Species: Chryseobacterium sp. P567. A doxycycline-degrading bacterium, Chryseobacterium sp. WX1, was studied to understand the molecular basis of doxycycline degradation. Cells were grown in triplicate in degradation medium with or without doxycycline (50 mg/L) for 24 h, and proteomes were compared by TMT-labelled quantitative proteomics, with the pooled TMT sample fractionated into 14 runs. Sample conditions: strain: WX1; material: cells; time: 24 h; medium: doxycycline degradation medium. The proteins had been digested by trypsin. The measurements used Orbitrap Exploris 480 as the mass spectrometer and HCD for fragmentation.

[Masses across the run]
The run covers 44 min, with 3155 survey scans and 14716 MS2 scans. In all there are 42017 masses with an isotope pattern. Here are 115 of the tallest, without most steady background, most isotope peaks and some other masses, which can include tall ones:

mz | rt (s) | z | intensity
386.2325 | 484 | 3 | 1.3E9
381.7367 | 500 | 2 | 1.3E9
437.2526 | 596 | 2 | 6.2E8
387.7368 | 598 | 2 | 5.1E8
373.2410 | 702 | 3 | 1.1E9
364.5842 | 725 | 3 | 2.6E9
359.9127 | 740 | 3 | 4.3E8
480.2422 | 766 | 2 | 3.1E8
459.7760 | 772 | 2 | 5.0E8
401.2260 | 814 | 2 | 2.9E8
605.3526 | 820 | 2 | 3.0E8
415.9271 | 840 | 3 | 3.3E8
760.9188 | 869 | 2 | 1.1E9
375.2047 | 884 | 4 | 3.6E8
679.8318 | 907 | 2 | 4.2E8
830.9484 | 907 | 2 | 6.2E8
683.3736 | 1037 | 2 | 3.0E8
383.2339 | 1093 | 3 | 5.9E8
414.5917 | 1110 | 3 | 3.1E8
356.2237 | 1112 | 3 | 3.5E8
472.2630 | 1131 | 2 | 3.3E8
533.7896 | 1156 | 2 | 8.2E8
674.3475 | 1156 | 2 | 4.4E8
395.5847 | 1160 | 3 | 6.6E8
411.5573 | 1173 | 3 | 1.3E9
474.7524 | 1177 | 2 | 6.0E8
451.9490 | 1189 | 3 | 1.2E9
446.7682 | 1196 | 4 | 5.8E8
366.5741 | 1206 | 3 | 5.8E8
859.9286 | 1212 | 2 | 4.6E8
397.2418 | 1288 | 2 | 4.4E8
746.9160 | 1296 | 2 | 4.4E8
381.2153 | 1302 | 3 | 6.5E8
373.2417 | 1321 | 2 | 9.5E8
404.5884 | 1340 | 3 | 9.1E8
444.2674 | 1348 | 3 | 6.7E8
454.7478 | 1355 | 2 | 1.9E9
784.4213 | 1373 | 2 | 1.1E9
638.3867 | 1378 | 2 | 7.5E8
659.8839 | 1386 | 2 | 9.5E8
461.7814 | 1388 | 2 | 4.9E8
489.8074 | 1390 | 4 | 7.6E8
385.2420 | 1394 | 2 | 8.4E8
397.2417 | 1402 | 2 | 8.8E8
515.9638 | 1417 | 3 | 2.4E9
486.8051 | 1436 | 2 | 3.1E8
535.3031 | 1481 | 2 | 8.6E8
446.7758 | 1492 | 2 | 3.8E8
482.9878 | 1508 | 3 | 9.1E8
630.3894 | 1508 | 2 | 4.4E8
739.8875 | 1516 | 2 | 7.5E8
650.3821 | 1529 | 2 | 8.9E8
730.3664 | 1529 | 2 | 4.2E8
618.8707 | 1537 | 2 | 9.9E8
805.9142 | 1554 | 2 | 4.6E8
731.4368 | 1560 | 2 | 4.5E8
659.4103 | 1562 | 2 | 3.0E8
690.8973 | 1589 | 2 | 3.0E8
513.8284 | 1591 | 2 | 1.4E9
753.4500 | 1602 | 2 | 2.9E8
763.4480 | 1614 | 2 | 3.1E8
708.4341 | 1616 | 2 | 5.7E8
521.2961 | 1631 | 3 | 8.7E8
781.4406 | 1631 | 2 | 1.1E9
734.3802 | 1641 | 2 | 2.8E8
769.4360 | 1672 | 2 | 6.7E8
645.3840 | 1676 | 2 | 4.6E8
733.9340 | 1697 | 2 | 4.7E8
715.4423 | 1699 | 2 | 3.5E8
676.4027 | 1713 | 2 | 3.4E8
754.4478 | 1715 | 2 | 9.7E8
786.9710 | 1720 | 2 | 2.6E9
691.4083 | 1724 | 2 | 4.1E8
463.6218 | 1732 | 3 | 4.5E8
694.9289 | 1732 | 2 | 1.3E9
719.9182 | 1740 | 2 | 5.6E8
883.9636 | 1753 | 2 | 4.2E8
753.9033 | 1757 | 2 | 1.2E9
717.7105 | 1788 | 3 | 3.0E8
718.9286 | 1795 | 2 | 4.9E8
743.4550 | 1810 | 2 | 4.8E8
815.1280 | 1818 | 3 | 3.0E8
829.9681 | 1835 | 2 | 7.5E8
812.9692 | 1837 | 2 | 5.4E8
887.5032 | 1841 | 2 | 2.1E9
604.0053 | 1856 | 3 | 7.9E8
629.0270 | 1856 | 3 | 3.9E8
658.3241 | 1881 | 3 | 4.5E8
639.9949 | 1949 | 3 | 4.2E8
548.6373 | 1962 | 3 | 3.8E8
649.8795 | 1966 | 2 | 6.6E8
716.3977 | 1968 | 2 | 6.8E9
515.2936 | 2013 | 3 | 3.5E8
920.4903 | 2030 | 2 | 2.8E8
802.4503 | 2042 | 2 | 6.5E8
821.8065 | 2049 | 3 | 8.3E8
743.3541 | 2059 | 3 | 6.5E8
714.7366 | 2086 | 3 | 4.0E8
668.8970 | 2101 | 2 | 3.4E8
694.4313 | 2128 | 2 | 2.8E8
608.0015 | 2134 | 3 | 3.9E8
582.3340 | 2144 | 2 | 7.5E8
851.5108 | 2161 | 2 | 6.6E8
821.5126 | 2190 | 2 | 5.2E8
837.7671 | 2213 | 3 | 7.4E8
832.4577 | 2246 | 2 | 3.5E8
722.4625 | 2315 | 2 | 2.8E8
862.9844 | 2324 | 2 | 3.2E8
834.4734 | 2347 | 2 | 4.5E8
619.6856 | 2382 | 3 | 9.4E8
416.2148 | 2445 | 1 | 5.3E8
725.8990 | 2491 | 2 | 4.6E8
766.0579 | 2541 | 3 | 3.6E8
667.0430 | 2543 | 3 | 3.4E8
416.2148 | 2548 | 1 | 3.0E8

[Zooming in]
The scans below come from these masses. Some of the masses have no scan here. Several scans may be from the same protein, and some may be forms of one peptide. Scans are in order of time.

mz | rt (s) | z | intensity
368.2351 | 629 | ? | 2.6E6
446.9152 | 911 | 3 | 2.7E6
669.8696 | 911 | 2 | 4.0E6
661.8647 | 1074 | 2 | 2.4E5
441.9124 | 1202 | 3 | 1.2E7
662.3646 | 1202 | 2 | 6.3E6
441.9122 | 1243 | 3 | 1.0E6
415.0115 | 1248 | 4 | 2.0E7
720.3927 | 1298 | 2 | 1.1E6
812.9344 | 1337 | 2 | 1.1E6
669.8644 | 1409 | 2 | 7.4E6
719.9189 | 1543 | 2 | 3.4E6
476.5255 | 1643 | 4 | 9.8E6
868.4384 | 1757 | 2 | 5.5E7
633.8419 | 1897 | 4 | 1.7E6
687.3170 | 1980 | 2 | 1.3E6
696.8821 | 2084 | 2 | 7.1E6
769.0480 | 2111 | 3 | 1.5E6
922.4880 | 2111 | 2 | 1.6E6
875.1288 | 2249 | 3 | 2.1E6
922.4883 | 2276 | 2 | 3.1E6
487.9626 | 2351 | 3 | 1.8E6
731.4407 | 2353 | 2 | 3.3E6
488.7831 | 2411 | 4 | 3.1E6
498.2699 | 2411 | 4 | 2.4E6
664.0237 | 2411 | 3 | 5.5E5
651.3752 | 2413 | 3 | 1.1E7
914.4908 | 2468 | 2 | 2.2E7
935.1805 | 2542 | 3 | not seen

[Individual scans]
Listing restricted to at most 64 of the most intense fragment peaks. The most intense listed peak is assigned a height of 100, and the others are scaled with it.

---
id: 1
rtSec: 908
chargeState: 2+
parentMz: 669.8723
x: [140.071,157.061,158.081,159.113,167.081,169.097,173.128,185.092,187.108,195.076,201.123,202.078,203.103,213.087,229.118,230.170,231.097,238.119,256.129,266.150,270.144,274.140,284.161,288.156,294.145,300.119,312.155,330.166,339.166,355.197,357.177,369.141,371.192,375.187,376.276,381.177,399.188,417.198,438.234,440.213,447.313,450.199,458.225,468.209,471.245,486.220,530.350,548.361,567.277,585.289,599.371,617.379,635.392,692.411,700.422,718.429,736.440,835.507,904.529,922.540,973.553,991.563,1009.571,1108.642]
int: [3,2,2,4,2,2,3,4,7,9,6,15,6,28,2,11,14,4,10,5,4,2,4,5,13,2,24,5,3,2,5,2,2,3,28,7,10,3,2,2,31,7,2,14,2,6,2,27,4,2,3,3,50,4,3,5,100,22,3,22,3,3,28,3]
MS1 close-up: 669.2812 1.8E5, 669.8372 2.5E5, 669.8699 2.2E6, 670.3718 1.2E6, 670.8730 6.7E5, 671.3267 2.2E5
Match: ETVSSVTSTAK(tmt) [99%]
From: DUF937 domain-containing protein (EU348_08315, A0A411DLC9, Chryseobacterium indologenes)
Ion assignments: y5 = 736.440 | y4 = 635.392 | y2 = 447.313 | y8 = 1009.571 | b2-H2O = 213.087 | y1 = 376.276 | y3 = 548.361 | b3-H2O = 312.155 | y6 = 835.507 | y7 = 922.540 | b2 = 231.097 | intact tag = 230.170 | b4-H2O = 399.188 | int VSS-H2O = 256.129 | int VS = 187.108 | a2 = 203.103 | b5-H2O = 486.220 | int TV = 201.123 | b3 = 330.166 | int TVS = 288.156 | y5-H2O = 718.429 | int TVS-H2O = 270.144 | int VS-CO = 159.113 | y9 = 1108.642 | y8-H2O = 991.563 | int TV-CO = 173.128 | y4-H2O = 617.379 | int TVSS = 375.187 | b4 = 417.198 | y7-H2O = 904.529 | b6-H2O = 585.289 | int VS-H2O = 169.097 | y3-H2O = 530.350 | int VSS = 274.140

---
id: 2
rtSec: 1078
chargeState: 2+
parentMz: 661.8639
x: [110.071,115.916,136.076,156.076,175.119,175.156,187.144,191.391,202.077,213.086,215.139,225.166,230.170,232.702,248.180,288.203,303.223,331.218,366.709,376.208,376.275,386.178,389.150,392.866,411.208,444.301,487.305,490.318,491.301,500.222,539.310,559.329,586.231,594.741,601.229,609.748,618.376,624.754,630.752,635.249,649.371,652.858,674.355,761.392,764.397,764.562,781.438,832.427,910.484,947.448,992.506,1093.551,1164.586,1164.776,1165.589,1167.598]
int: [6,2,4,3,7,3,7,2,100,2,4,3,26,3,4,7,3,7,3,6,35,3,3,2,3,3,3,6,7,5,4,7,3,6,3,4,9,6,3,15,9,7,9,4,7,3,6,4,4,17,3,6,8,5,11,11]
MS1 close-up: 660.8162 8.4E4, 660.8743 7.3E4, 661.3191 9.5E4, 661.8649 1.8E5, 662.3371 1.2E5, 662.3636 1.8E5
Match: (tmt)-TLDDSAN(deam)K(tmt) [99%]
From: Adenylosuccinate lyase (EU348_03110, A0A411DIM8, Chryseobacterium indologenes)
Ion assignments: y1 = 376.275 | intact tag = 230.170 | b7 = 947.448 | y4 = 649.371 | b4 = 674.355 | precursor-H2O^2 = 652.858 | b1 = 331.218 | b3 = 559.329 | y5 = 764.397 | y2 = 491.301 | b5 = 761.392 | b6 = 832.427 | y7 = 992.506 | b2 = 444.301 | a1 = 303.223

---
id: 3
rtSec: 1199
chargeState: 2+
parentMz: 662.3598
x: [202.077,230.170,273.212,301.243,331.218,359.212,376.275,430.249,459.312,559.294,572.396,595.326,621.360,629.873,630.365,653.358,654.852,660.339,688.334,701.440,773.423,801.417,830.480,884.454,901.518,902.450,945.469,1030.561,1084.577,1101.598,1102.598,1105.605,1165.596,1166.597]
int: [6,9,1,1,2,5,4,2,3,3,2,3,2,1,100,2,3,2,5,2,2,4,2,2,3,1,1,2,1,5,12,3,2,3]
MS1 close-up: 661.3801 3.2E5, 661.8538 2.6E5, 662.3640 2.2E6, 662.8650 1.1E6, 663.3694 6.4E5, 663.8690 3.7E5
Match: (tmt)-EAEELM(ox)K(tmt) [85%]; else something unlisted [15%]
From: Periplasmic chaperone PpiD (EU348_13335, A0A411DP82, Chryseobacterium indologenes)
Ion assignments: precursor-CH4SO^2 = 630.365 | intact tag = 230.170 | b4 = 688.334 | b1 = 359.212 | b5 = 801.417 | y1 = 376.275 | y6-CH4SO = 901.518 | b3 = 559.294 | y2-CH4SO = 459.312 | y3-CH4SO = 572.396 | a1 = 331.218 | b2 = 430.249 | y4-CH4SO = 701.440 | a5 = 773.423 | a4 = 660.339 | precursor-H2O^2 = 653.358 | y5-CH4SO = 830.480 | b6-CH4SO = 884.454

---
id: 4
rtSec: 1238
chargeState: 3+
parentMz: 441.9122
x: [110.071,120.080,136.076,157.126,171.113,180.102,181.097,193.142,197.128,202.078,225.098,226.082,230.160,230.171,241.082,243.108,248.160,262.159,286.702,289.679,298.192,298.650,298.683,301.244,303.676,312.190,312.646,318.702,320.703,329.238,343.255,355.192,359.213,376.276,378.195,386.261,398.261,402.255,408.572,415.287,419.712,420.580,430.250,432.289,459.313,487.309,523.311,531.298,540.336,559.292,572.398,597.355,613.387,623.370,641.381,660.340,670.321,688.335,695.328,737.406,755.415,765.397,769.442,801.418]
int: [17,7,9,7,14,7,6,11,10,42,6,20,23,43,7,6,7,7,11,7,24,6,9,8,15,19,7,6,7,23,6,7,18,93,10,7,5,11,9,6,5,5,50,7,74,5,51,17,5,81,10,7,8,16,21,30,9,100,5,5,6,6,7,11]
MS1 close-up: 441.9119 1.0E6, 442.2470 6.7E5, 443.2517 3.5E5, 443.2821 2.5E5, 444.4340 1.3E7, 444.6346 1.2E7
Same neutral mass as scan 3, at another charge. The peaks in common include scan 3's b1, b2, b3, b4, b5 and y1.
Match: (tmt)-EAEELM(ox)K(tmt) [99%]
From: Periplasmic chaperone PpiD (EU348_13335, A0A411DP82, Chryseobacterium indologenes)
Ion assignments: b4 = 688.335 | y1 = 376.276 | b3 = 559.292 | y2-CH4SO = 459.313 | y2 = 523.311 | b2 = 430.250 | intact tag = 230.171 | a4 = 660.340 | y2-CH4SO^2 = 230.160 | b1 = 359.213 | a3 = 531.298 | y3-CH4SO^2 = 286.702 | b5 = 801.418 | a2 = 402.255 | y3-CH4SO = 572.398 | b4-H2O = 670.321 | y2^2 = 262.159 | y3^2 = 318.702 | precursor-CH4SO^3 = 420.580

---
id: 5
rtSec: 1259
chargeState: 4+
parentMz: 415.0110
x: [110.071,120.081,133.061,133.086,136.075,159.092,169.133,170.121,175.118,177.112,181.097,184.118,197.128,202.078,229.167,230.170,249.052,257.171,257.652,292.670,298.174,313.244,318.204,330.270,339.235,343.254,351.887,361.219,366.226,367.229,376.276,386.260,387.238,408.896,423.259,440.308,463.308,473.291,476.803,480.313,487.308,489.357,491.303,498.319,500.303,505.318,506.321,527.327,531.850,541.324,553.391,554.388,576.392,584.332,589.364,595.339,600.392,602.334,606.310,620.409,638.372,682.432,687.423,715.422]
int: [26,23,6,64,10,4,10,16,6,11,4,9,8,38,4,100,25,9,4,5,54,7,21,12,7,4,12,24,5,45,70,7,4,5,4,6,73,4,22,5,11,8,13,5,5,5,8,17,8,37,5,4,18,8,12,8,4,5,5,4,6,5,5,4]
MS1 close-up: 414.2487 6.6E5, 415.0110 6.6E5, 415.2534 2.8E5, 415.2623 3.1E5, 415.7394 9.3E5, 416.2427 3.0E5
Match: (tmt)-HLDK(tmt)ELSK(tmt) [99%]
From: Adenylosuccinate lyase (EU348_03110, A0A411DIM8, Chryseobacterium indologenes)
Ion assignments: intact tag = 230.170 | y2 = 463.308 | y1 = 376.276 | b3^2 = 298.174 | b1 = 367.229 | b5^2 = 541.324 | immonium H = 110.071 | b5^3 = 361.219 | b4^2 = 476.803 | b4^3 = 318.204 | y3 = 576.392 | y6^2 = 589.364 | int K(tmt)E = 487.308 | b1^2 = 184.118 | b3 = 595.339 | y5^2 = 531.850 | a1 = 339.235 | y4-H2O = 687.423 | b2 = 480.313 | int DK(tmt)E = 602.334 | int K(tmt)EL = 600.392 | int DK(tmt) = 473.291 | int LDK(tmt)E = 715.422

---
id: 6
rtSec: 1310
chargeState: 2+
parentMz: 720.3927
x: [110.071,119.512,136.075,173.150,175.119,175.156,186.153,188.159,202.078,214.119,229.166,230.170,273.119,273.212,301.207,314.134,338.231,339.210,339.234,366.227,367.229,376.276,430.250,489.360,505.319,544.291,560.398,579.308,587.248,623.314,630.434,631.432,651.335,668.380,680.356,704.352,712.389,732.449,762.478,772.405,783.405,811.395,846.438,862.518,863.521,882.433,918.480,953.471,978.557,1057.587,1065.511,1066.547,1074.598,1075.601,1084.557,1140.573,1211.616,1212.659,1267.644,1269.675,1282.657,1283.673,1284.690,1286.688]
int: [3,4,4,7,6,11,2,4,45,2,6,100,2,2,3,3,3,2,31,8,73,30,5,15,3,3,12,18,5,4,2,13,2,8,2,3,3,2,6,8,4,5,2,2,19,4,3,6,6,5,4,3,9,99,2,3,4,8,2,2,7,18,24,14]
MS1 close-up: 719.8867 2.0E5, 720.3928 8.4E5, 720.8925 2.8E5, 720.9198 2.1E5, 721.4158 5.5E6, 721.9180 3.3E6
Match: (tmt)-AENIDYEK(tmt) [85%]; else something unlisted [15%]
From: Adenylosuccinate lyase (EU348_03110, A0A411DIM8, Chryseobacterium indologenes)
Ion assignments: intact tag = 230.170 | y1 = 376.276 | y3 = 668.380 | b5 = 772.405 | b2 = 430.250 | immonium Y = 136.075 | y4 = 783.405 | y2 = 505.319 | b3 = 544.291 | b1 = 301.207 | a1 = 273.212

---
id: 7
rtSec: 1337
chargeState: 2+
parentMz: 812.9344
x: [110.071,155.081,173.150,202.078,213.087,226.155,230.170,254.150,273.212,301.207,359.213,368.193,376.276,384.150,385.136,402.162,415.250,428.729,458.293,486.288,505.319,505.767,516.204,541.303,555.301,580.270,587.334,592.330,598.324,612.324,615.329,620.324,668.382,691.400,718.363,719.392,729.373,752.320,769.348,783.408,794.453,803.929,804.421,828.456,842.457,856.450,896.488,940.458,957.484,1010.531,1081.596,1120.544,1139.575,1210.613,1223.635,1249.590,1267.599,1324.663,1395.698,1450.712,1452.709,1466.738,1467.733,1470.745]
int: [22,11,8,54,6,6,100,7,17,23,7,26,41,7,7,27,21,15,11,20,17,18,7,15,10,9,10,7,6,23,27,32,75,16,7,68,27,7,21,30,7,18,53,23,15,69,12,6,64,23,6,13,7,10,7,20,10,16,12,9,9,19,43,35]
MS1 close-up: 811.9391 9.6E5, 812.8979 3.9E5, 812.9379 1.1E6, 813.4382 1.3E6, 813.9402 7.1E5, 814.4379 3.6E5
Relative to scan 6, this peptide measures about 185.08 Da heavier. The peaks in common include that scan's b1, y1, y2, y3 and y4. Moved by the same mass: that scan's b2 to 615.329 (b4 here), b3 to 729.373 (b5 here), b5 to 957.484 (b7 here).
Match: (tmt)-ANAENIDYEK(tmt) [99%]
From: Adenylosuccinate lyase (EU348_03110, A0A411DIM8, Chryseobacterium indologenes)
Ion assignments: intact tag = 230.170 | y3 = 668.382 | b7 = 957.484 | precursor-NH3^2 = 804.421 | y1 = 376.276 | y4 = 783.408 | b5 = 729.373 | b4 = 615.329 | b1 = 301.207 | y6 = 1010.531 | b2 = 415.250 | b3 = 486.288 | b9 = 1249.590 | y6^2 = 505.767 | precursor-H2O^2 = 803.929 | y2 = 505.319 | a1 = 273.212 | y9 = 1324.663 | b6 = 842.457 | b8 = 1120.544 | y5 = 896.488 | a3 = 458.293 | a4 = 587.334 | y8 = 1210.613 | y7 = 1139.575 | b7-NH3 = 940.458

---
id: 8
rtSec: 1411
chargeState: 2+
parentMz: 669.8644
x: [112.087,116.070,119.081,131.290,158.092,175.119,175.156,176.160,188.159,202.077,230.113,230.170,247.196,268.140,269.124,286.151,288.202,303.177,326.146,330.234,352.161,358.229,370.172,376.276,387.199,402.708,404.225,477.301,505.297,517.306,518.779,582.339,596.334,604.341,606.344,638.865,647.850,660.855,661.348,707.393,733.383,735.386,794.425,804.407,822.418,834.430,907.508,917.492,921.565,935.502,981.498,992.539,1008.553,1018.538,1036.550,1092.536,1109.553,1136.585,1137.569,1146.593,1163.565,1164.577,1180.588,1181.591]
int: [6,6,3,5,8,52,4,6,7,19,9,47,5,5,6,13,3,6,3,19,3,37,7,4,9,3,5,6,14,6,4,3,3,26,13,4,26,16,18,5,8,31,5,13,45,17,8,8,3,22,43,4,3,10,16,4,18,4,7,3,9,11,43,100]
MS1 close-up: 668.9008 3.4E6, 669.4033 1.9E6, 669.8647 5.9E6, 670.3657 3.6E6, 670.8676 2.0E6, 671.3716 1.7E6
Match: (tmt)-QFTESLTQR [50%]; else (tmt)-QFTESITQR [50%]
From: Periplasmic chaperone PpiD (EU348_13335, A0A411DP82, Chryseobacterium indologenes)
Ion assignments (best match): y1 = 175.119 | intact tag = 230.170 | b5 = 822.418 | y8 = 981.498 | b1 = 358.229 | b4 = 735.386 | y5 = 604.341 | b6 = 935.502 | a1 = 330.234 | precursor-NH3^2 = 661.348 | y7 = 834.430 | precursor-H2O^2 = 660.855 | b7 = 1036.550 | b2 = 505.297 | b3 = 606.344 | b5-H2O = 804.407 | y2-NH3 = 286.151 | b7-H2O = 1018.538 | y3-NH3 = 387.199 | int TQ = 230.113 | b6-H2O = 917.492 | a6 = 907.508 | y1-NH3 = 158.092 | y6 = 733.383 | y2 = 303.177 | immonium R-NH3 = 112.087 | a2 = 477.301 | y4 = 517.306 | a4 = 707.393 | a5 = 794.425 | y3 = 404.225 | b8-H2O = 1146.593 | a7 = 1008.553

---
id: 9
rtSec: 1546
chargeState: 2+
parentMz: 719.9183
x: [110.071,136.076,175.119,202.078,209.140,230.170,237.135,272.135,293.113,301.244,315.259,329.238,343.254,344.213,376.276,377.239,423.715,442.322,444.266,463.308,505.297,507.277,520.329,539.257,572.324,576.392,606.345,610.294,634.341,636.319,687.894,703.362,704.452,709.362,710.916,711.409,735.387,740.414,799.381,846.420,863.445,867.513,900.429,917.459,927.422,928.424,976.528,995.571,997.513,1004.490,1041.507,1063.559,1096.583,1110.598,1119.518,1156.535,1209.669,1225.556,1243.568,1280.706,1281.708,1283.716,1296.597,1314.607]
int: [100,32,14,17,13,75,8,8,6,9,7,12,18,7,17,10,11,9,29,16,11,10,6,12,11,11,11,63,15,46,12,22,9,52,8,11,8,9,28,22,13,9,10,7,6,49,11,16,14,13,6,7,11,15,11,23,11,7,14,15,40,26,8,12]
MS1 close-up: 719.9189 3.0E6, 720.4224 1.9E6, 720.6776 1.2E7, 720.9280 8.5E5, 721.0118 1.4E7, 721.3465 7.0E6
Match: (tmt)-VLGAEGYGSK(tmt) [80%]; else something unlisted [20%]
From: a variant or close relative of DUF937 domain-containing protein (EU348_08315, A0A411DLC9, Chryseobacterium indologenes), if the peptide is right
Ion assignments: intact tag = 230.170 | immonium Y = 136.076 | y1 = 376.276 | y2 = 463.308 | y9 = 1110.598 | y8 = 997.513 | b1 = 329.238 | precursor-NH3^2 = 711.409 | b8 = 976.528 | y5 = 740.414 | a1 = 301.244 | b2 = 442.322 | precursor-H2O^2 = 710.916 | b9 = 1063.559 | y3 = 520.329

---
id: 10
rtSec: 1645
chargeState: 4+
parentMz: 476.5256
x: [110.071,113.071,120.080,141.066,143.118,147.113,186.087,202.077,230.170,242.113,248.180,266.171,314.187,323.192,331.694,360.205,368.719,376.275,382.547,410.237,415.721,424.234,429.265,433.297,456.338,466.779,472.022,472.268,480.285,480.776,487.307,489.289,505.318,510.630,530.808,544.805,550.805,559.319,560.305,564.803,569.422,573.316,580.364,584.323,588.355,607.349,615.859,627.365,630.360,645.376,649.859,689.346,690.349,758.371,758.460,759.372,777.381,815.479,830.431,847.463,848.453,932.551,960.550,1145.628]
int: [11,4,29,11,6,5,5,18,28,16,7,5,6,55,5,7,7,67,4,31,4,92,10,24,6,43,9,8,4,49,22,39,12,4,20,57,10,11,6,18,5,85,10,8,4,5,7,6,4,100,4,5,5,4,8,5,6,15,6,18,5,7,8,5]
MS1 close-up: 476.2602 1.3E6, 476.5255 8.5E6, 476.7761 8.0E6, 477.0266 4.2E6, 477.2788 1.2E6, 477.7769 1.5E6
Match: (tmt)-RFEGQLQGLGT(-h2o)EK(tmt) [85%]; else (tmt)-RFEGQLQGLGTE(-h2o)K(tmt) [5%]
From: Periplasmic chaperone PpiD (EU348_13335, A0A411DP82, Chryseobacterium indologenes)
Ion assignments (best match): y4 = 645.376 | b5^2 = 424.234 | b8^2 = 573.316 | y1 = 376.275 | b7^2 = 544.805 | y4^2 = 323.192 | b6^2 = 480.776 | immonium F = 120.080 | intact tag = 230.170 | y2-H2O = 487.307 | b8-NH3^2 = 564.803 | b5 = 847.463 | y6 = 815.479 | y2 = 505.318 | int GT(-h2o) = 141.066 | precursor-H2O^4 = 472.022 | b6 = 960.550 | y5 = 758.460 | b4^2 = 360.205 | a6 = 932.551 | b5-NH3 = 830.431 | y4-H2O = 627.365 | y4-H2O^2 = 314.187 | b8 = 1145.628 | b3^2 = 331.694 | int GQ = 186.087 | int GT(-h2o)-CO = 113.071 | y3 = 588.355 | b5-NH3^2 = 415.721 | b10-NH3^2 = 649.859

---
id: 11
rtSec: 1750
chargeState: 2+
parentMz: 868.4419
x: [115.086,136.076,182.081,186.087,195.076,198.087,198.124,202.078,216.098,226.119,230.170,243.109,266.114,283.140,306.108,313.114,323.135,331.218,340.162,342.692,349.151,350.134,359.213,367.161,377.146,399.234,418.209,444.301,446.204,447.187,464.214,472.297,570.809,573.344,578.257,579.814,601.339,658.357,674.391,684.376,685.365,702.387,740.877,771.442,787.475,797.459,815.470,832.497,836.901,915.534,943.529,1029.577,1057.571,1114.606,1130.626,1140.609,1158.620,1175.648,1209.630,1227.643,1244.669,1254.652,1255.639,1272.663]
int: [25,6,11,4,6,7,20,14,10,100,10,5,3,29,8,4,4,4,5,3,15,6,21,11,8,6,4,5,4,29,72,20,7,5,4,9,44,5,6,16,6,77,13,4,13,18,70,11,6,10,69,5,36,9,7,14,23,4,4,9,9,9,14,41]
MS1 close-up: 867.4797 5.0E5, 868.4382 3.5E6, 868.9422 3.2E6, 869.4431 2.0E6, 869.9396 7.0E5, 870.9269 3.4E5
Match: (tmt)-EIETLQNTNPQGY [99%]
From: Periplasmic chaperone PpiD (EU348_13335, A0A411DP82, Chryseobacterium indologenes)
Ion assignments: int PQ = 226.119 | b4 = 702.387 | y4 = 464.214 | b5 = 815.470 | b6 = 943.529 | b3 = 601.339 | b9 = 1272.663 | b7 = 1057.571 | y4-NH3 = 447.187 | int PQG = 283.140 | b8 = 1158.620 | b1 = 359.213 | b2 = 472.297 | int PQ-CO = 198.124 | b5-H2O = 797.459 | b4-H2O = 684.376 | y3-H2O = 349.151 | b9-NH3 = 1255.639 | b8-H2O = 1140.609 | a5 = 787.475 | y3 = 367.161 | y1 = 182.081 | a6 = 915.534 | intact tag = 230.170 | int NT = 216.098 | a9 = 1244.669 | b9-H2O = 1254.652 | a8 = 1130.626 | int NT-H2O = 198.087 | y3-NH3 = 350.134 | a4 = 674.391 | immonium Y = 136.076 | a2 = 444.301 | a7 = 1029.577 | int NPQ = 340.162 | a3 = 573.344 | int QN = 243.109 | a1 = 331.218 | int QG = 186.087 | y4-H2O = 446.204 | y5 = 578.257

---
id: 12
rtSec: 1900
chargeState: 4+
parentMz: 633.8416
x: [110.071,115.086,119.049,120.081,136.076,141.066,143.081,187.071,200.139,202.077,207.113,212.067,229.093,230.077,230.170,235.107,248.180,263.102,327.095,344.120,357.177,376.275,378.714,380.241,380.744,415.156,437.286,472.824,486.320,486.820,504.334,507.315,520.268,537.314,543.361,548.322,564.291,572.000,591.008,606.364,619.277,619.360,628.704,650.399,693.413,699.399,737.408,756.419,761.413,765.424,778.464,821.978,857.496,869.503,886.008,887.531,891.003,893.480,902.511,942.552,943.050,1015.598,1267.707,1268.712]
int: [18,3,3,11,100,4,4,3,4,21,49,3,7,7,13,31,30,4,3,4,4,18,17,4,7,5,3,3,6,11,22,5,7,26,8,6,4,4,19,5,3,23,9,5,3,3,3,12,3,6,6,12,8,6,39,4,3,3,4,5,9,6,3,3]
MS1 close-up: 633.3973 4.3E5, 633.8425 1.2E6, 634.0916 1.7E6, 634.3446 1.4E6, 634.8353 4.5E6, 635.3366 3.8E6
Match: (tmt)-YAADNNLGASGISSLLHDQK(tmt) [90%]
From: DUF937 domain-containing protein (EU348_08315, A0A411DLC9, Chryseobacterium indologenes)
Ion assignments: immonium Y = 136.076 | y3 = 619.360 | y2 = 504.334 | immonium H = 110.071 | y1 = 376.275 | y4^2 = 378.714 | intact tag = 230.170 | y4 = 756.419 | y2-H2O = 486.320 | y5 = 869.503 | int ADNN = 415.156 | a3 = 507.315 | int DNN = 344.120

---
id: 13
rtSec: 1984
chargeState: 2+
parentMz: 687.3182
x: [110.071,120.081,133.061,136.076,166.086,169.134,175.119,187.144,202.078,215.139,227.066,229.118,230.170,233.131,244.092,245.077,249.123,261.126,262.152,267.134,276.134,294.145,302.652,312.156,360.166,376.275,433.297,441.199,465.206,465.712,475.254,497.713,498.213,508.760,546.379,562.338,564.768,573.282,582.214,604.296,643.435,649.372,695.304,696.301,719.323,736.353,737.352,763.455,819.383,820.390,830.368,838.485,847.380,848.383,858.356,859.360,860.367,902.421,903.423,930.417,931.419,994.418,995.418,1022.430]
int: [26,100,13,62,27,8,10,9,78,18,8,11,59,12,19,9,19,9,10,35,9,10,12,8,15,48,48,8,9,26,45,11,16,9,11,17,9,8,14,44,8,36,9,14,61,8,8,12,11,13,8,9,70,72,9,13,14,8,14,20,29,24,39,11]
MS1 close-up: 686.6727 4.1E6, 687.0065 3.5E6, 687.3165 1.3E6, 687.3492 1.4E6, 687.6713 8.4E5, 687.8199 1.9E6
Match: (tmt)-GGMEDQM(ox)ITF [99%]
From: DUF937 domain-containing protein (EU348_08315, A0A411DLC9, Chryseobacterium indologenes)
Ion assignments: immonium F = 120.081 | b6 iso1 = 848.383 | b6 = 847.380 | b5 = 719.323 | intact tag = 230.170 | b3 = 475.254 | b4 = 604.296 | y2 = 267.134 | y1 = 166.086 | b7 = 994.418 | b7-CH4SO = 930.417 | y2-H2O = 249.123 | a6 = 819.383

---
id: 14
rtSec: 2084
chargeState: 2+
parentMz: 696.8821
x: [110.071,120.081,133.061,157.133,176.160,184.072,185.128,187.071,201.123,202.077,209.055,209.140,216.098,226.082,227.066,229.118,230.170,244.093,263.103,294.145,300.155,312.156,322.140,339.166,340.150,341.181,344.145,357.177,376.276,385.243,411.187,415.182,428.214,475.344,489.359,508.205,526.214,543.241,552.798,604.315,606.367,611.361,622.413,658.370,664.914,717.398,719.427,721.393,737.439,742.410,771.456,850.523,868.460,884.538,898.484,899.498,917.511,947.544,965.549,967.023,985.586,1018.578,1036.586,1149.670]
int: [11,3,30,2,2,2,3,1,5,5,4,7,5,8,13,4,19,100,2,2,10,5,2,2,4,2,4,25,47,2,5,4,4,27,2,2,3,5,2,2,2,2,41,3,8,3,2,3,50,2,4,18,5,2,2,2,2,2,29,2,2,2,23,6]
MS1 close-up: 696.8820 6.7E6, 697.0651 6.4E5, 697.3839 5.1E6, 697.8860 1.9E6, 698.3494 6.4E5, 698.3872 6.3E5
Match: DQLADIDFVK(tmt) [99%]
From: Periplasmic chaperone PpiD (EU348_13335, A0A411DP82, Chryseobacterium indologenes)
Ion assignments: b2 = 244.093 | y4 = 737.439 | y1 = 376.276 | y3 = 622.413 | y6 = 965.549 | y2 = 475.344 | b3 = 357.177 | y7 = 1036.586 | intact tag = 230.170 | y5 = 850.523 | b2-NH3 = 227.066 | int LAD = 300.155 | b2-H2O = 226.082 | y8 = 1149.670 | a2 = 216.098 | b4-NH3 = 411.187 | b5 = 543.241 | int DI-CO = 201.123 | b4 = 428.214 | b3-NH3 = 340.150 | int DID = 344.145 | int ADID = 415.182 | int DI = 229.118 | immonium F = 120.081 | int LA = 185.128 | b5-NH3 = 526.214 | int LA-CO = 157.133 | int DF = 263.103 | b3-H2O = 339.166 | y7-H2O = 1018.578 | y4-H2O = 719.427 | y6-H2O = 947.544 | int AD = 187.071

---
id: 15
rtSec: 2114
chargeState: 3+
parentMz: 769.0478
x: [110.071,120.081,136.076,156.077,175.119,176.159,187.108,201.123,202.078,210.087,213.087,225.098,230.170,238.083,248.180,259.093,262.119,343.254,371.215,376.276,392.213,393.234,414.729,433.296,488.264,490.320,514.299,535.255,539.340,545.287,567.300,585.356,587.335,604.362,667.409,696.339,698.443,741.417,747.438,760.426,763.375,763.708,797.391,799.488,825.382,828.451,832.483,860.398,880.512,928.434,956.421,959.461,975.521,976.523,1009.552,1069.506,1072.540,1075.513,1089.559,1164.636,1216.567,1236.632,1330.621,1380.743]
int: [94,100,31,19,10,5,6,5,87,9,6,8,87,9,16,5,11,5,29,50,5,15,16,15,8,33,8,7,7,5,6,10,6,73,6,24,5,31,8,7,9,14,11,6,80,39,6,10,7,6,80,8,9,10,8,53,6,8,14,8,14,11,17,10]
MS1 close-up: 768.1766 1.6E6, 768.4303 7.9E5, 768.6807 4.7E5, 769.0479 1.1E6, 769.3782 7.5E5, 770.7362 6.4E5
Match: (tmt)-YSSEEMLFNFSHNNK(tmt) [99%]
From: Adenylosuccinate lyase (EU348_03110, A0A411DIM8, Chryseobacterium indologenes)
Ion assignments: immonium F = 120.081 | immonium H = 110.071 | intact tag = 230.170 | b6 = 956.421 | b5 = 825.382 | y3 = 604.362 | b7 = 1069.506 | y1 = 376.276 | y5 = 828.451 | y2 = 490.320 | immonium Y = 136.076 | y4 = 741.417 | y4^2 = 371.215 | b4 = 696.339 | b9 = 1330.621 | y5^2 = 414.729 | b1 = 393.234 | y7 = 1089.559 | precursor-NH3^3 iso1 = 763.708 | b8 = 1216.567 | int FN = 262.119 | y8 = 1236.632 | a5 = 797.391 | y6 iso1 = 976.523 | y6 = 975.521 | precursor-NH3^3 = 763.375 | int SH = 225.098 | y6^2 = 488.264 | y3-NH3 = 587.335 | b3 = 567.300 | y7-NH3 = 1072.540 | a6 = 928.434 | int EE = 259.093 | y7^2 = 545.287

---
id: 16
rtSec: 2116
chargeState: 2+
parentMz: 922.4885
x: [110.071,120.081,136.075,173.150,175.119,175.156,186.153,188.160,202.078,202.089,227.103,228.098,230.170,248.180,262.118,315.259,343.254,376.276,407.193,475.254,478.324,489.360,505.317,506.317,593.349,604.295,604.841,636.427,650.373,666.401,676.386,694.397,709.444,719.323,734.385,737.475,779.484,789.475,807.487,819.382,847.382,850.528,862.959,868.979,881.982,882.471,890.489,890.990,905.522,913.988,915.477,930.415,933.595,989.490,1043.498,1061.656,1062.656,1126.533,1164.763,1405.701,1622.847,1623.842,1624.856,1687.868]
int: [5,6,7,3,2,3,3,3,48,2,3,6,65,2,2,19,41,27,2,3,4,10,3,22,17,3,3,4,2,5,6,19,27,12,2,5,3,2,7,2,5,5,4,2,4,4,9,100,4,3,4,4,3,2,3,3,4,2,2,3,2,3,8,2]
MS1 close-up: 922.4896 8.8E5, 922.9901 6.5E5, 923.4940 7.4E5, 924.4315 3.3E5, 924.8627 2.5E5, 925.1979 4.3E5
Against scan 13, the neutral mass is about 470.34 Da heavier. Recurring here: that scan's b3, b4, b5 and b6. Shifted by that mass: scan 13's y1 to 636.427 (y3 here), y2 to 737.475 (y4 here).
Match: (tmt)-GGMEDQM(ox)ITFLK(tmt) [90%]
From: DUF937 domain-containing protein (EU348_08315, A0A411DLC9, Chryseobacterium indologenes)
Ion assignments: intact tag = 230.170 | y1 = 376.276 | b5 = 719.323 | y2 = 489.360 | precursor-CH4SO^2 = 890.489 | immonium F = 120.081 | y4 = 737.475 | b6 = 847.382 | y3 = 636.427 | b7-CH4SO = 930.415 | b4 = 604.295 | b3 = 475.254 | y7-CH4SO = 1061.656 | y6-CH4SO = 933.595 | b8-CH4SO = 1043.498 | a6 = 819.382

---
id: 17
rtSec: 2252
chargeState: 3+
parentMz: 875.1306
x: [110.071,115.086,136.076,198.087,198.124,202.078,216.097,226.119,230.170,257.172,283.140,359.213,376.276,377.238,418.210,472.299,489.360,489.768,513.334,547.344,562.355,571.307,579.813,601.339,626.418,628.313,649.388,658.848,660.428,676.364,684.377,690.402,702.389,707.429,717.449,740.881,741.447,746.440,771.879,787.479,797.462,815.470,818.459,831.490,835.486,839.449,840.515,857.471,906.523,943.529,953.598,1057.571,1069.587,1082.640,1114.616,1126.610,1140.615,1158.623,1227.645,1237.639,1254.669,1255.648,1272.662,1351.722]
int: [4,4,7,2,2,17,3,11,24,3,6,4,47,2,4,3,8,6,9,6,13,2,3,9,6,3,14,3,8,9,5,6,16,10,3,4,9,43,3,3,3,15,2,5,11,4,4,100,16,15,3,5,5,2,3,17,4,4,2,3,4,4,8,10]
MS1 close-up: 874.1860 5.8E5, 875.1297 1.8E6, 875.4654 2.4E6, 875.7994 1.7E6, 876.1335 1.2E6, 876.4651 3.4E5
Match: not identified

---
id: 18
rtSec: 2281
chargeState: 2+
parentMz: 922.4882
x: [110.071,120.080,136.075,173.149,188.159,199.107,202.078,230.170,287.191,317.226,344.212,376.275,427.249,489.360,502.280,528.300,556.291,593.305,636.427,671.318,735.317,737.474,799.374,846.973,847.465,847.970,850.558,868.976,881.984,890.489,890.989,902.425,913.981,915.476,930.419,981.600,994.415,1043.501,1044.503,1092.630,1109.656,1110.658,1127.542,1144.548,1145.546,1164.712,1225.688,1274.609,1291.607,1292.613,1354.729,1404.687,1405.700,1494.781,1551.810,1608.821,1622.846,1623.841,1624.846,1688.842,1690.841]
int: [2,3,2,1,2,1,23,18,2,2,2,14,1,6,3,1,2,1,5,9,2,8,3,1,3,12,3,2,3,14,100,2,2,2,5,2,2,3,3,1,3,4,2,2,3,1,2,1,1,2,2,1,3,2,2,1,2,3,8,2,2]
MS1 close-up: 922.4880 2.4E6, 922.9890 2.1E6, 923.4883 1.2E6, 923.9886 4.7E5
The same precursor as scan 16, but 3 min later. A modification may sit on another residue here, which would move the fragments between the two sites. The peaks in common include that scan's y1, y2, y3 and y4.
Match: (tmt)-GGM(ox)EDQMITFLK(tmt) [99%]
From: DUF937 domain-containing protein (EU348_08315, A0A411DLC9, Chryseobacterium indologenes)
Ion assignments: intact tag = 230.170 | y1 = 376.275 | precursor-CH4SO^2 = 890.489 | b5-CH4SO = 671.318 | y4 = 737.474 | y2 = 489.360 | y3 = 636.427 | b7-CH4SO = 930.419 | y7 iso1 = 1110.658 | y7 = 1109.656 | b6-CH4SO = 799.374 | immonium F = 120.080 | y5 = 850.558 | b8-CH4SO iso1 = 1044.503 | b8-CH4SO = 1043.501 | b9-CH4SO iso1 = 1145.546 | b2 = 344.212 | b5 = 735.317 | b4-CH4SO = 556.291 | b9-CH4SO = 1144.548 | b1 = 287.191 | b7 = 994.415 | y6 = 981.600 | precursor-NH3^2 = 913.981 | b3-CH4SO = 427.249 | y7-NH3 = 1092.630

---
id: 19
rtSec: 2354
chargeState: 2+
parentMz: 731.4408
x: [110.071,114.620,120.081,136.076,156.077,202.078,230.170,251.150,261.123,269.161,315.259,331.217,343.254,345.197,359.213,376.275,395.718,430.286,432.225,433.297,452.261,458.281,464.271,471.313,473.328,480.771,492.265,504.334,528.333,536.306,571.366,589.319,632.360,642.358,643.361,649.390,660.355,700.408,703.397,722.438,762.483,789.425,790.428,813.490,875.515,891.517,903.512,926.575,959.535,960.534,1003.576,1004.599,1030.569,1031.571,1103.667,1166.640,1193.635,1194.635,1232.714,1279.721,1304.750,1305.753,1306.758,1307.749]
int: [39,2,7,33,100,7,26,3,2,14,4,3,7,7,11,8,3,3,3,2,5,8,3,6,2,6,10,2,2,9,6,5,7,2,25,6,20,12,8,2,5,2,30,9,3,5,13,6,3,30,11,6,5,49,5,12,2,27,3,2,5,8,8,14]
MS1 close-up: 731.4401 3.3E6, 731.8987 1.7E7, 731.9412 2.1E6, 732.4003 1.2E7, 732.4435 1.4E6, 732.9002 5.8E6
Match: (tmt)-EVLELIC(cam)K(tmt) [99%]
From: Response regulator transcription factor (EU348_02975, A0A411DIT1, Chryseobacterium indologenes)
Ion assignments: intact tag = 230.170 | b4 = 700.408 | b1 = 359.213 | y2 = 536.306 | b5 = 813.490 | b2 = 458.281 | y1 = 376.275 | y3-NH3 = 632.360 | b3 = 571.366 | y6 = 1004.599 | b6 = 926.575 | y3 = 649.390 | y7 = 1103.667 | y5 = 891.517 | a1 = 331.217 | a2 = 430.286 | precursor-H2O^2 = 722.438

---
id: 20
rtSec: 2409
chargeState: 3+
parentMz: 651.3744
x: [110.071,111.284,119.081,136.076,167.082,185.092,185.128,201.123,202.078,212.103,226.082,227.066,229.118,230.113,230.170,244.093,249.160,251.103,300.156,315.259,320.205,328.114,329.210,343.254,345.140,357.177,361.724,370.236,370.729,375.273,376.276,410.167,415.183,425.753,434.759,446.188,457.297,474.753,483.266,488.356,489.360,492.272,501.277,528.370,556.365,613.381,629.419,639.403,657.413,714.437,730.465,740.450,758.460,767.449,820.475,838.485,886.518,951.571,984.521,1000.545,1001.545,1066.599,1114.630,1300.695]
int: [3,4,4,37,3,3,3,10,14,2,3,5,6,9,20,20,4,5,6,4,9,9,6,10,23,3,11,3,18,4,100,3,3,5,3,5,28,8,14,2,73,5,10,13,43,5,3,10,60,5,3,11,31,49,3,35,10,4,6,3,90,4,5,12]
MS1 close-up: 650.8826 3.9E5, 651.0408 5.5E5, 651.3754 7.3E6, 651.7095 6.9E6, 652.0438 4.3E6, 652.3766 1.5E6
Match: (tmt)-INVTTQDLADYIK(tmt) [99%]
From: Periplasmic chaperone PpiD (EU348_13335, A0A411DP82, Chryseobacterium indologenes)
Ion assignments: y1 = 376.276 | b7 = 1001.545 | y2 = 489.360 | b4 = 657.413 | y4 = 767.449 | b3 = 556.365 | immonium Y = 136.076 | y5 = 838.485 | b5 = 758.460 | b2 = 457.297 | int TQD = 345.140 | intact tag = 230.170 | int QD = 244.093 | a3 = 528.370 | b10 = 1300.695 | b5-H2O = 740.450 | int VT = 201.123 | b1 = 343.254 | b6 = 886.518 | b4-H2O = 639.403 | int TQ = 230.113 | int DL = 229.118 | b7-NH3 = 984.521 | int DLA = 300.156 | int TTQD = 446.188 | b8 = 1114.630 | y7 = 1066.599 | y6 = 951.571 | a1 = 315.259 | y5-H2O = 820.475 | a4 = 629.419 | int LA = 185.128 | a5 = 730.465 | int DLAD = 415.183 | int QDL = 357.177 | int TQ-H2O = 212.103

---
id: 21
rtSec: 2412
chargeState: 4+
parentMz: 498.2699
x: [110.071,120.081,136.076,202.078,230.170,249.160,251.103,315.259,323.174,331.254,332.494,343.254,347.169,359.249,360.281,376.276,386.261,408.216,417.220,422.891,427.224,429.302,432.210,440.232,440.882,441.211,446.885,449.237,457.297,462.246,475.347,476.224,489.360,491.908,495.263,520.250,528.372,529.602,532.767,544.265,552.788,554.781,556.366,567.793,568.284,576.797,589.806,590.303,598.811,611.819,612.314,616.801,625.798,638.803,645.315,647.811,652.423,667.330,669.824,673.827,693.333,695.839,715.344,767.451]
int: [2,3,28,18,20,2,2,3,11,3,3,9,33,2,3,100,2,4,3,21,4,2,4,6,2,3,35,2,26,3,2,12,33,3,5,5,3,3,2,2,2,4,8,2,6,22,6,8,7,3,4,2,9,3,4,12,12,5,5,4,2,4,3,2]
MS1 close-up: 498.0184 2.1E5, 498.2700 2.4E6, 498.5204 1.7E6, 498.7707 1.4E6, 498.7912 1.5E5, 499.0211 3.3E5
Against scan 20, the neutral mass is about 37.95 Da heavier. Shared peaks include that scan's b1, b2, b3, y1, y2 and y4.
Match: (tmt)-INVTTQDLADYIK(tmt), carrying a calcium ion in place of two protons (+37.947 Da) at an undetermined site [90%]
From: Periplasmic chaperone PpiD (EU348_13335, A0A411DP82, Chryseobacterium indologenes)
Ion assignments: y1 = 376.276 | y2 = 489.360 | immonium Y = 136.076 | b2 = 457.297 | intact tag = 230.170 | y3 = 652.423 | b1 = 343.254 | b3 = 556.366 | y9^2 = 667.330 | a3 = 528.372 | a1 = 315.259 | a2 = 429.302 | y8^2 = 616.801 | y1-NH3 = 359.249 | y4 = 767.451 | y7-NH3^2 = 544.265

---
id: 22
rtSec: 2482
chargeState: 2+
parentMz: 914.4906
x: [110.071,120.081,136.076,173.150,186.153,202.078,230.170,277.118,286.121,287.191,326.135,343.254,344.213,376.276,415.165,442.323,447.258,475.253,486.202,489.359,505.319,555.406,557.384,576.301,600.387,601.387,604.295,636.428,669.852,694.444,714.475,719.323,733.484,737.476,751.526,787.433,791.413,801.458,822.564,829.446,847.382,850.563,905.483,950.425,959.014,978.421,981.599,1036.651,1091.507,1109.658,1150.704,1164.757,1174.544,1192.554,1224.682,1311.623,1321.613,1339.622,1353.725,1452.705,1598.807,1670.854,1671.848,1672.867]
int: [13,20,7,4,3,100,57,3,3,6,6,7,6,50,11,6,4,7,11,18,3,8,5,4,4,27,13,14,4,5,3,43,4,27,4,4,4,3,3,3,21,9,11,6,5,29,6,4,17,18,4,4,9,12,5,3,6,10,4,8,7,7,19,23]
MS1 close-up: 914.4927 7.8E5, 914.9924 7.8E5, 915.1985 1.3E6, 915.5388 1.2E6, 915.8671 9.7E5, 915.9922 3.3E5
Relative to scan 18, this peptide measures about 16.00 Da lighter. Shared peaks include that scan's b2, y1, y2, y3, y4, y5, y6 and y7. Moved by the same mass: scan 18's b5 to 719.323, b7 to 978.421.
Match: (tmt)-GGMEDQMITFLK(tmt) [99%]
From: DUF937 domain-containing protein (EU348_08315, A0A411DLC9, Chryseobacterium indologenes)
Ion assignments: intact tag = 230.170 | y1 = 376.276 | b5 = 719.323 | b7 = 978.421 | y4 = 737.476 | b6 = 847.382 | immonium F = 120.081 | y2 = 489.359 | y7 = 1109.658 | b8 = 1091.507 | y3 = 636.428 | b4 = 604.295 | b9 = 1192.554 | precursor-H2O^2 = 905.483 | b10 = 1339.622 | b9-H2O = 1174.544 | y5 = 850.563 | b11 = 1452.705 | b3 = 475.253 | y6 = 981.599 | b1 = 287.191 | b10-H2O = 1321.613 | a7 = 950.425 | b2 = 344.213 | y8 = 1224.682 | a3 = 447.258 | a4 = 576.301 | y9 = 1353.725 | a10 = 1311.623

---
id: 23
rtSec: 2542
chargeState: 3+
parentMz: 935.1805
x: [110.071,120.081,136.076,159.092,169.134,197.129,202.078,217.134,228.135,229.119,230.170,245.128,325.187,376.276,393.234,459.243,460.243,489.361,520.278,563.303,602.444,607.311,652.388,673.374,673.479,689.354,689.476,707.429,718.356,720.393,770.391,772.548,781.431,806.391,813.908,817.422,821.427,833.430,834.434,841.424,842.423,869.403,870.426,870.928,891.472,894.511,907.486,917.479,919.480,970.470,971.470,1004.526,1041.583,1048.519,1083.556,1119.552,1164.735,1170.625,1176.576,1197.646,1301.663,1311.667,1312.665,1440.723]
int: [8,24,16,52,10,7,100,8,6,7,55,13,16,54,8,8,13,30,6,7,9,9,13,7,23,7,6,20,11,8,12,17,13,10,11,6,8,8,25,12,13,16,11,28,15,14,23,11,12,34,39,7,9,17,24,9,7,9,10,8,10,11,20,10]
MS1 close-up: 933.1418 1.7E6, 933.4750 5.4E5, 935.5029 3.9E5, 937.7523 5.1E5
Match: (tmt)-MGSATELEAGSQGQLDNLVAILK(tmt) [90%]
From: DUF937 domain-containing protein (EU348_08315, A0A411DLC9, Chryseobacterium indologenes)
Ion assignments: intact tag = 230.170 | y1 = 376.276 | y2 = 489.361 | y4 = 673.479 | b8 = 1048.519 | y5 = 772.548 | b7 = 919.480 | b6 = 806.391 | b10 = 1176.576 | y3 = 602.444 | b9 = 1119.552

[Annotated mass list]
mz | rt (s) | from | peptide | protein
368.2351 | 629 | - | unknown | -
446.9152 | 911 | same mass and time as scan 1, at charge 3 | ETVSSVTSTAK(tmt) | DUF937 domain-containing protein (A0A411DLC9)
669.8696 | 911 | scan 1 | ETVSSVTSTAK(tmt) | DUF937 domain-containing protein (A0A411DLC9)
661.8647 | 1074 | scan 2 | (tmt)-TLDDSAN(deam)K(tmt) | Adenylosuccinate lyase (A0A411DIM8)
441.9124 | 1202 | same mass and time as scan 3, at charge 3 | (tmt)-EAEELM(ox)K(tmt) | Periplasmic chaperone PpiD (A0A411DP82)
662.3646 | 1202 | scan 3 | (tmt)-EAEELM(ox)K(tmt) | Periplasmic chaperone PpiD (A0A411DP82)
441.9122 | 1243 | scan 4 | (tmt)-EAEELM(ox)K(tmt) | Periplasmic chaperone PpiD (A0A411DP82)
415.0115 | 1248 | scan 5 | (tmt)-HLDK(tmt)ELSK(tmt) | Adenylosuccinate lyase (A0A411DIM8)
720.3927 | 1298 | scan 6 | (tmt)-AENIDYEK(tmt) | Adenylosuccinate lyase (A0A411DIM8)
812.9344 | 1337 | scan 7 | (tmt)-ANAENIDYEK(tmt) | Adenylosuccinate lyase (A0A411DIM8)
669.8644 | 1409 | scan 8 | (tmt)-QFTESLTQR (I or L uncertain) | Periplasmic chaperone PpiD (A0A411DP82)
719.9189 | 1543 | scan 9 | (tmt)-VLGAEGYGSK(tmt) (uncertain) | a variant or close relative of DUF937 domain-containing protein (A0A411DLC9), if the peptide is right
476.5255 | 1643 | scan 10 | (tmt)-RFEGQLQGLGT(-h2o)EK(tmt) (site uncertain) | Periplasmic chaperone PpiD (A0A411DP82)
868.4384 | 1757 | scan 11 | (tmt)-EIETLQNTNPQGY | Periplasmic chaperone PpiD (A0A411DP82)
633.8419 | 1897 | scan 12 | (tmt)-YAADNNLGASGISSLLHDQK(tmt) | DUF937 domain-containing protein (A0A411DLC9)
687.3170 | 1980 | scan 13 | (tmt)-GGMEDQM(ox)ITF | DUF937 domain-containing protein (A0A411DLC9)
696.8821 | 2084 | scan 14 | DQLADIDFVK(tmt) | Periplasmic chaperone PpiD (A0A411DP82)
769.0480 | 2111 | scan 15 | (tmt)-YSSEEMLFNFSHNNK(tmt) | Adenylosuccinate lyase (A0A411DIM8)
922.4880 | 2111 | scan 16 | (tmt)-GGMEDQM(ox)ITFLK(tmt) | DUF937 domain-containing protein (A0A411DLC9)
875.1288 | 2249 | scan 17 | unknown | -
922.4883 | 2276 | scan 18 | (tmt)-GGM(ox)EDQMITFLK(tmt) | DUF937 domain-containing protein (A0A411DLC9)
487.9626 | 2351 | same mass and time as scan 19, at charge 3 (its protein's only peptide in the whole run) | (tmt)-EVLELIC(cam)K(tmt) | Response regulator transcription factor (A0A411DIT1) (rests on one peptide)
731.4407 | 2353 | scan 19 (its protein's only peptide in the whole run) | (tmt)-EVLELIC(cam)K(tmt) | Response regulator transcription factor (A0A411DIT1) (rests on one peptide)
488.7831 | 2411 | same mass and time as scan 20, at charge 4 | (tmt)-INVTTQDLADYIK(tmt) | Periplasmic chaperone PpiD (A0A411DP82)
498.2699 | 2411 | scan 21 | (tmt)-INVTTQDLADYIK(tmt) + a calcium ion in place of two protons (+37.947 Da) (site open) | Periplasmic chaperone PpiD (A0A411DP82)
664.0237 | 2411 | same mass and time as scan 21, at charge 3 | (tmt)-INVTTQDLADYIK(tmt) with a calcium ion in place of two protons (+37.947 Da); the site is not settled | Periplasmic chaperone PpiD (A0A411DP82)
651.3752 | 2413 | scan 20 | (tmt)-INVTTQDLADYIK(tmt) | Periplasmic chaperone PpiD (A0A411DP82)
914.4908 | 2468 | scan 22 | (tmt)-GGMEDQMITFLK(tmt) | DUF937 domain-containing protein (A0A411DLC9)
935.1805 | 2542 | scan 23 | (tmt)-MGSATELEAGSQGQLDNLVAILK(tmt) | DUF937 domain-containing protein (A0A411DLC9)

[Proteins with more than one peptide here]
- Scans 1, 12, 13, 16, 18, 22 and 23: 5 peptides of DUF937 domain-containing protein (EU348_08315, A0A411DLC9, Chryseobacterium indologenes). These scans cover residues 130-149, 178-188, 303-314 and 341-363 of its 443 residues. Scan 9 may belong here too.
- Scans 2, 5, 6, 7 and 15: 5 peptides of Adenylosuccinate lyase (EU348_03110, A0A411DIM8, Chryseobacterium indologenes). These scans cover residues 12-26, 58-67, 212-219 and 321-328 of its 475 residues.
- Scans 3, 4, 8, 10, 11, 14, 20 and 21: 6 peptides of Periplasmic chaperone PpiD (EU348_13335, A0A411DP82, Chryseobacterium indologenes). These scans cover residues 138-150, 183-189, 192-201, 213-225, 513-525 and 674-682 of its 717 residues.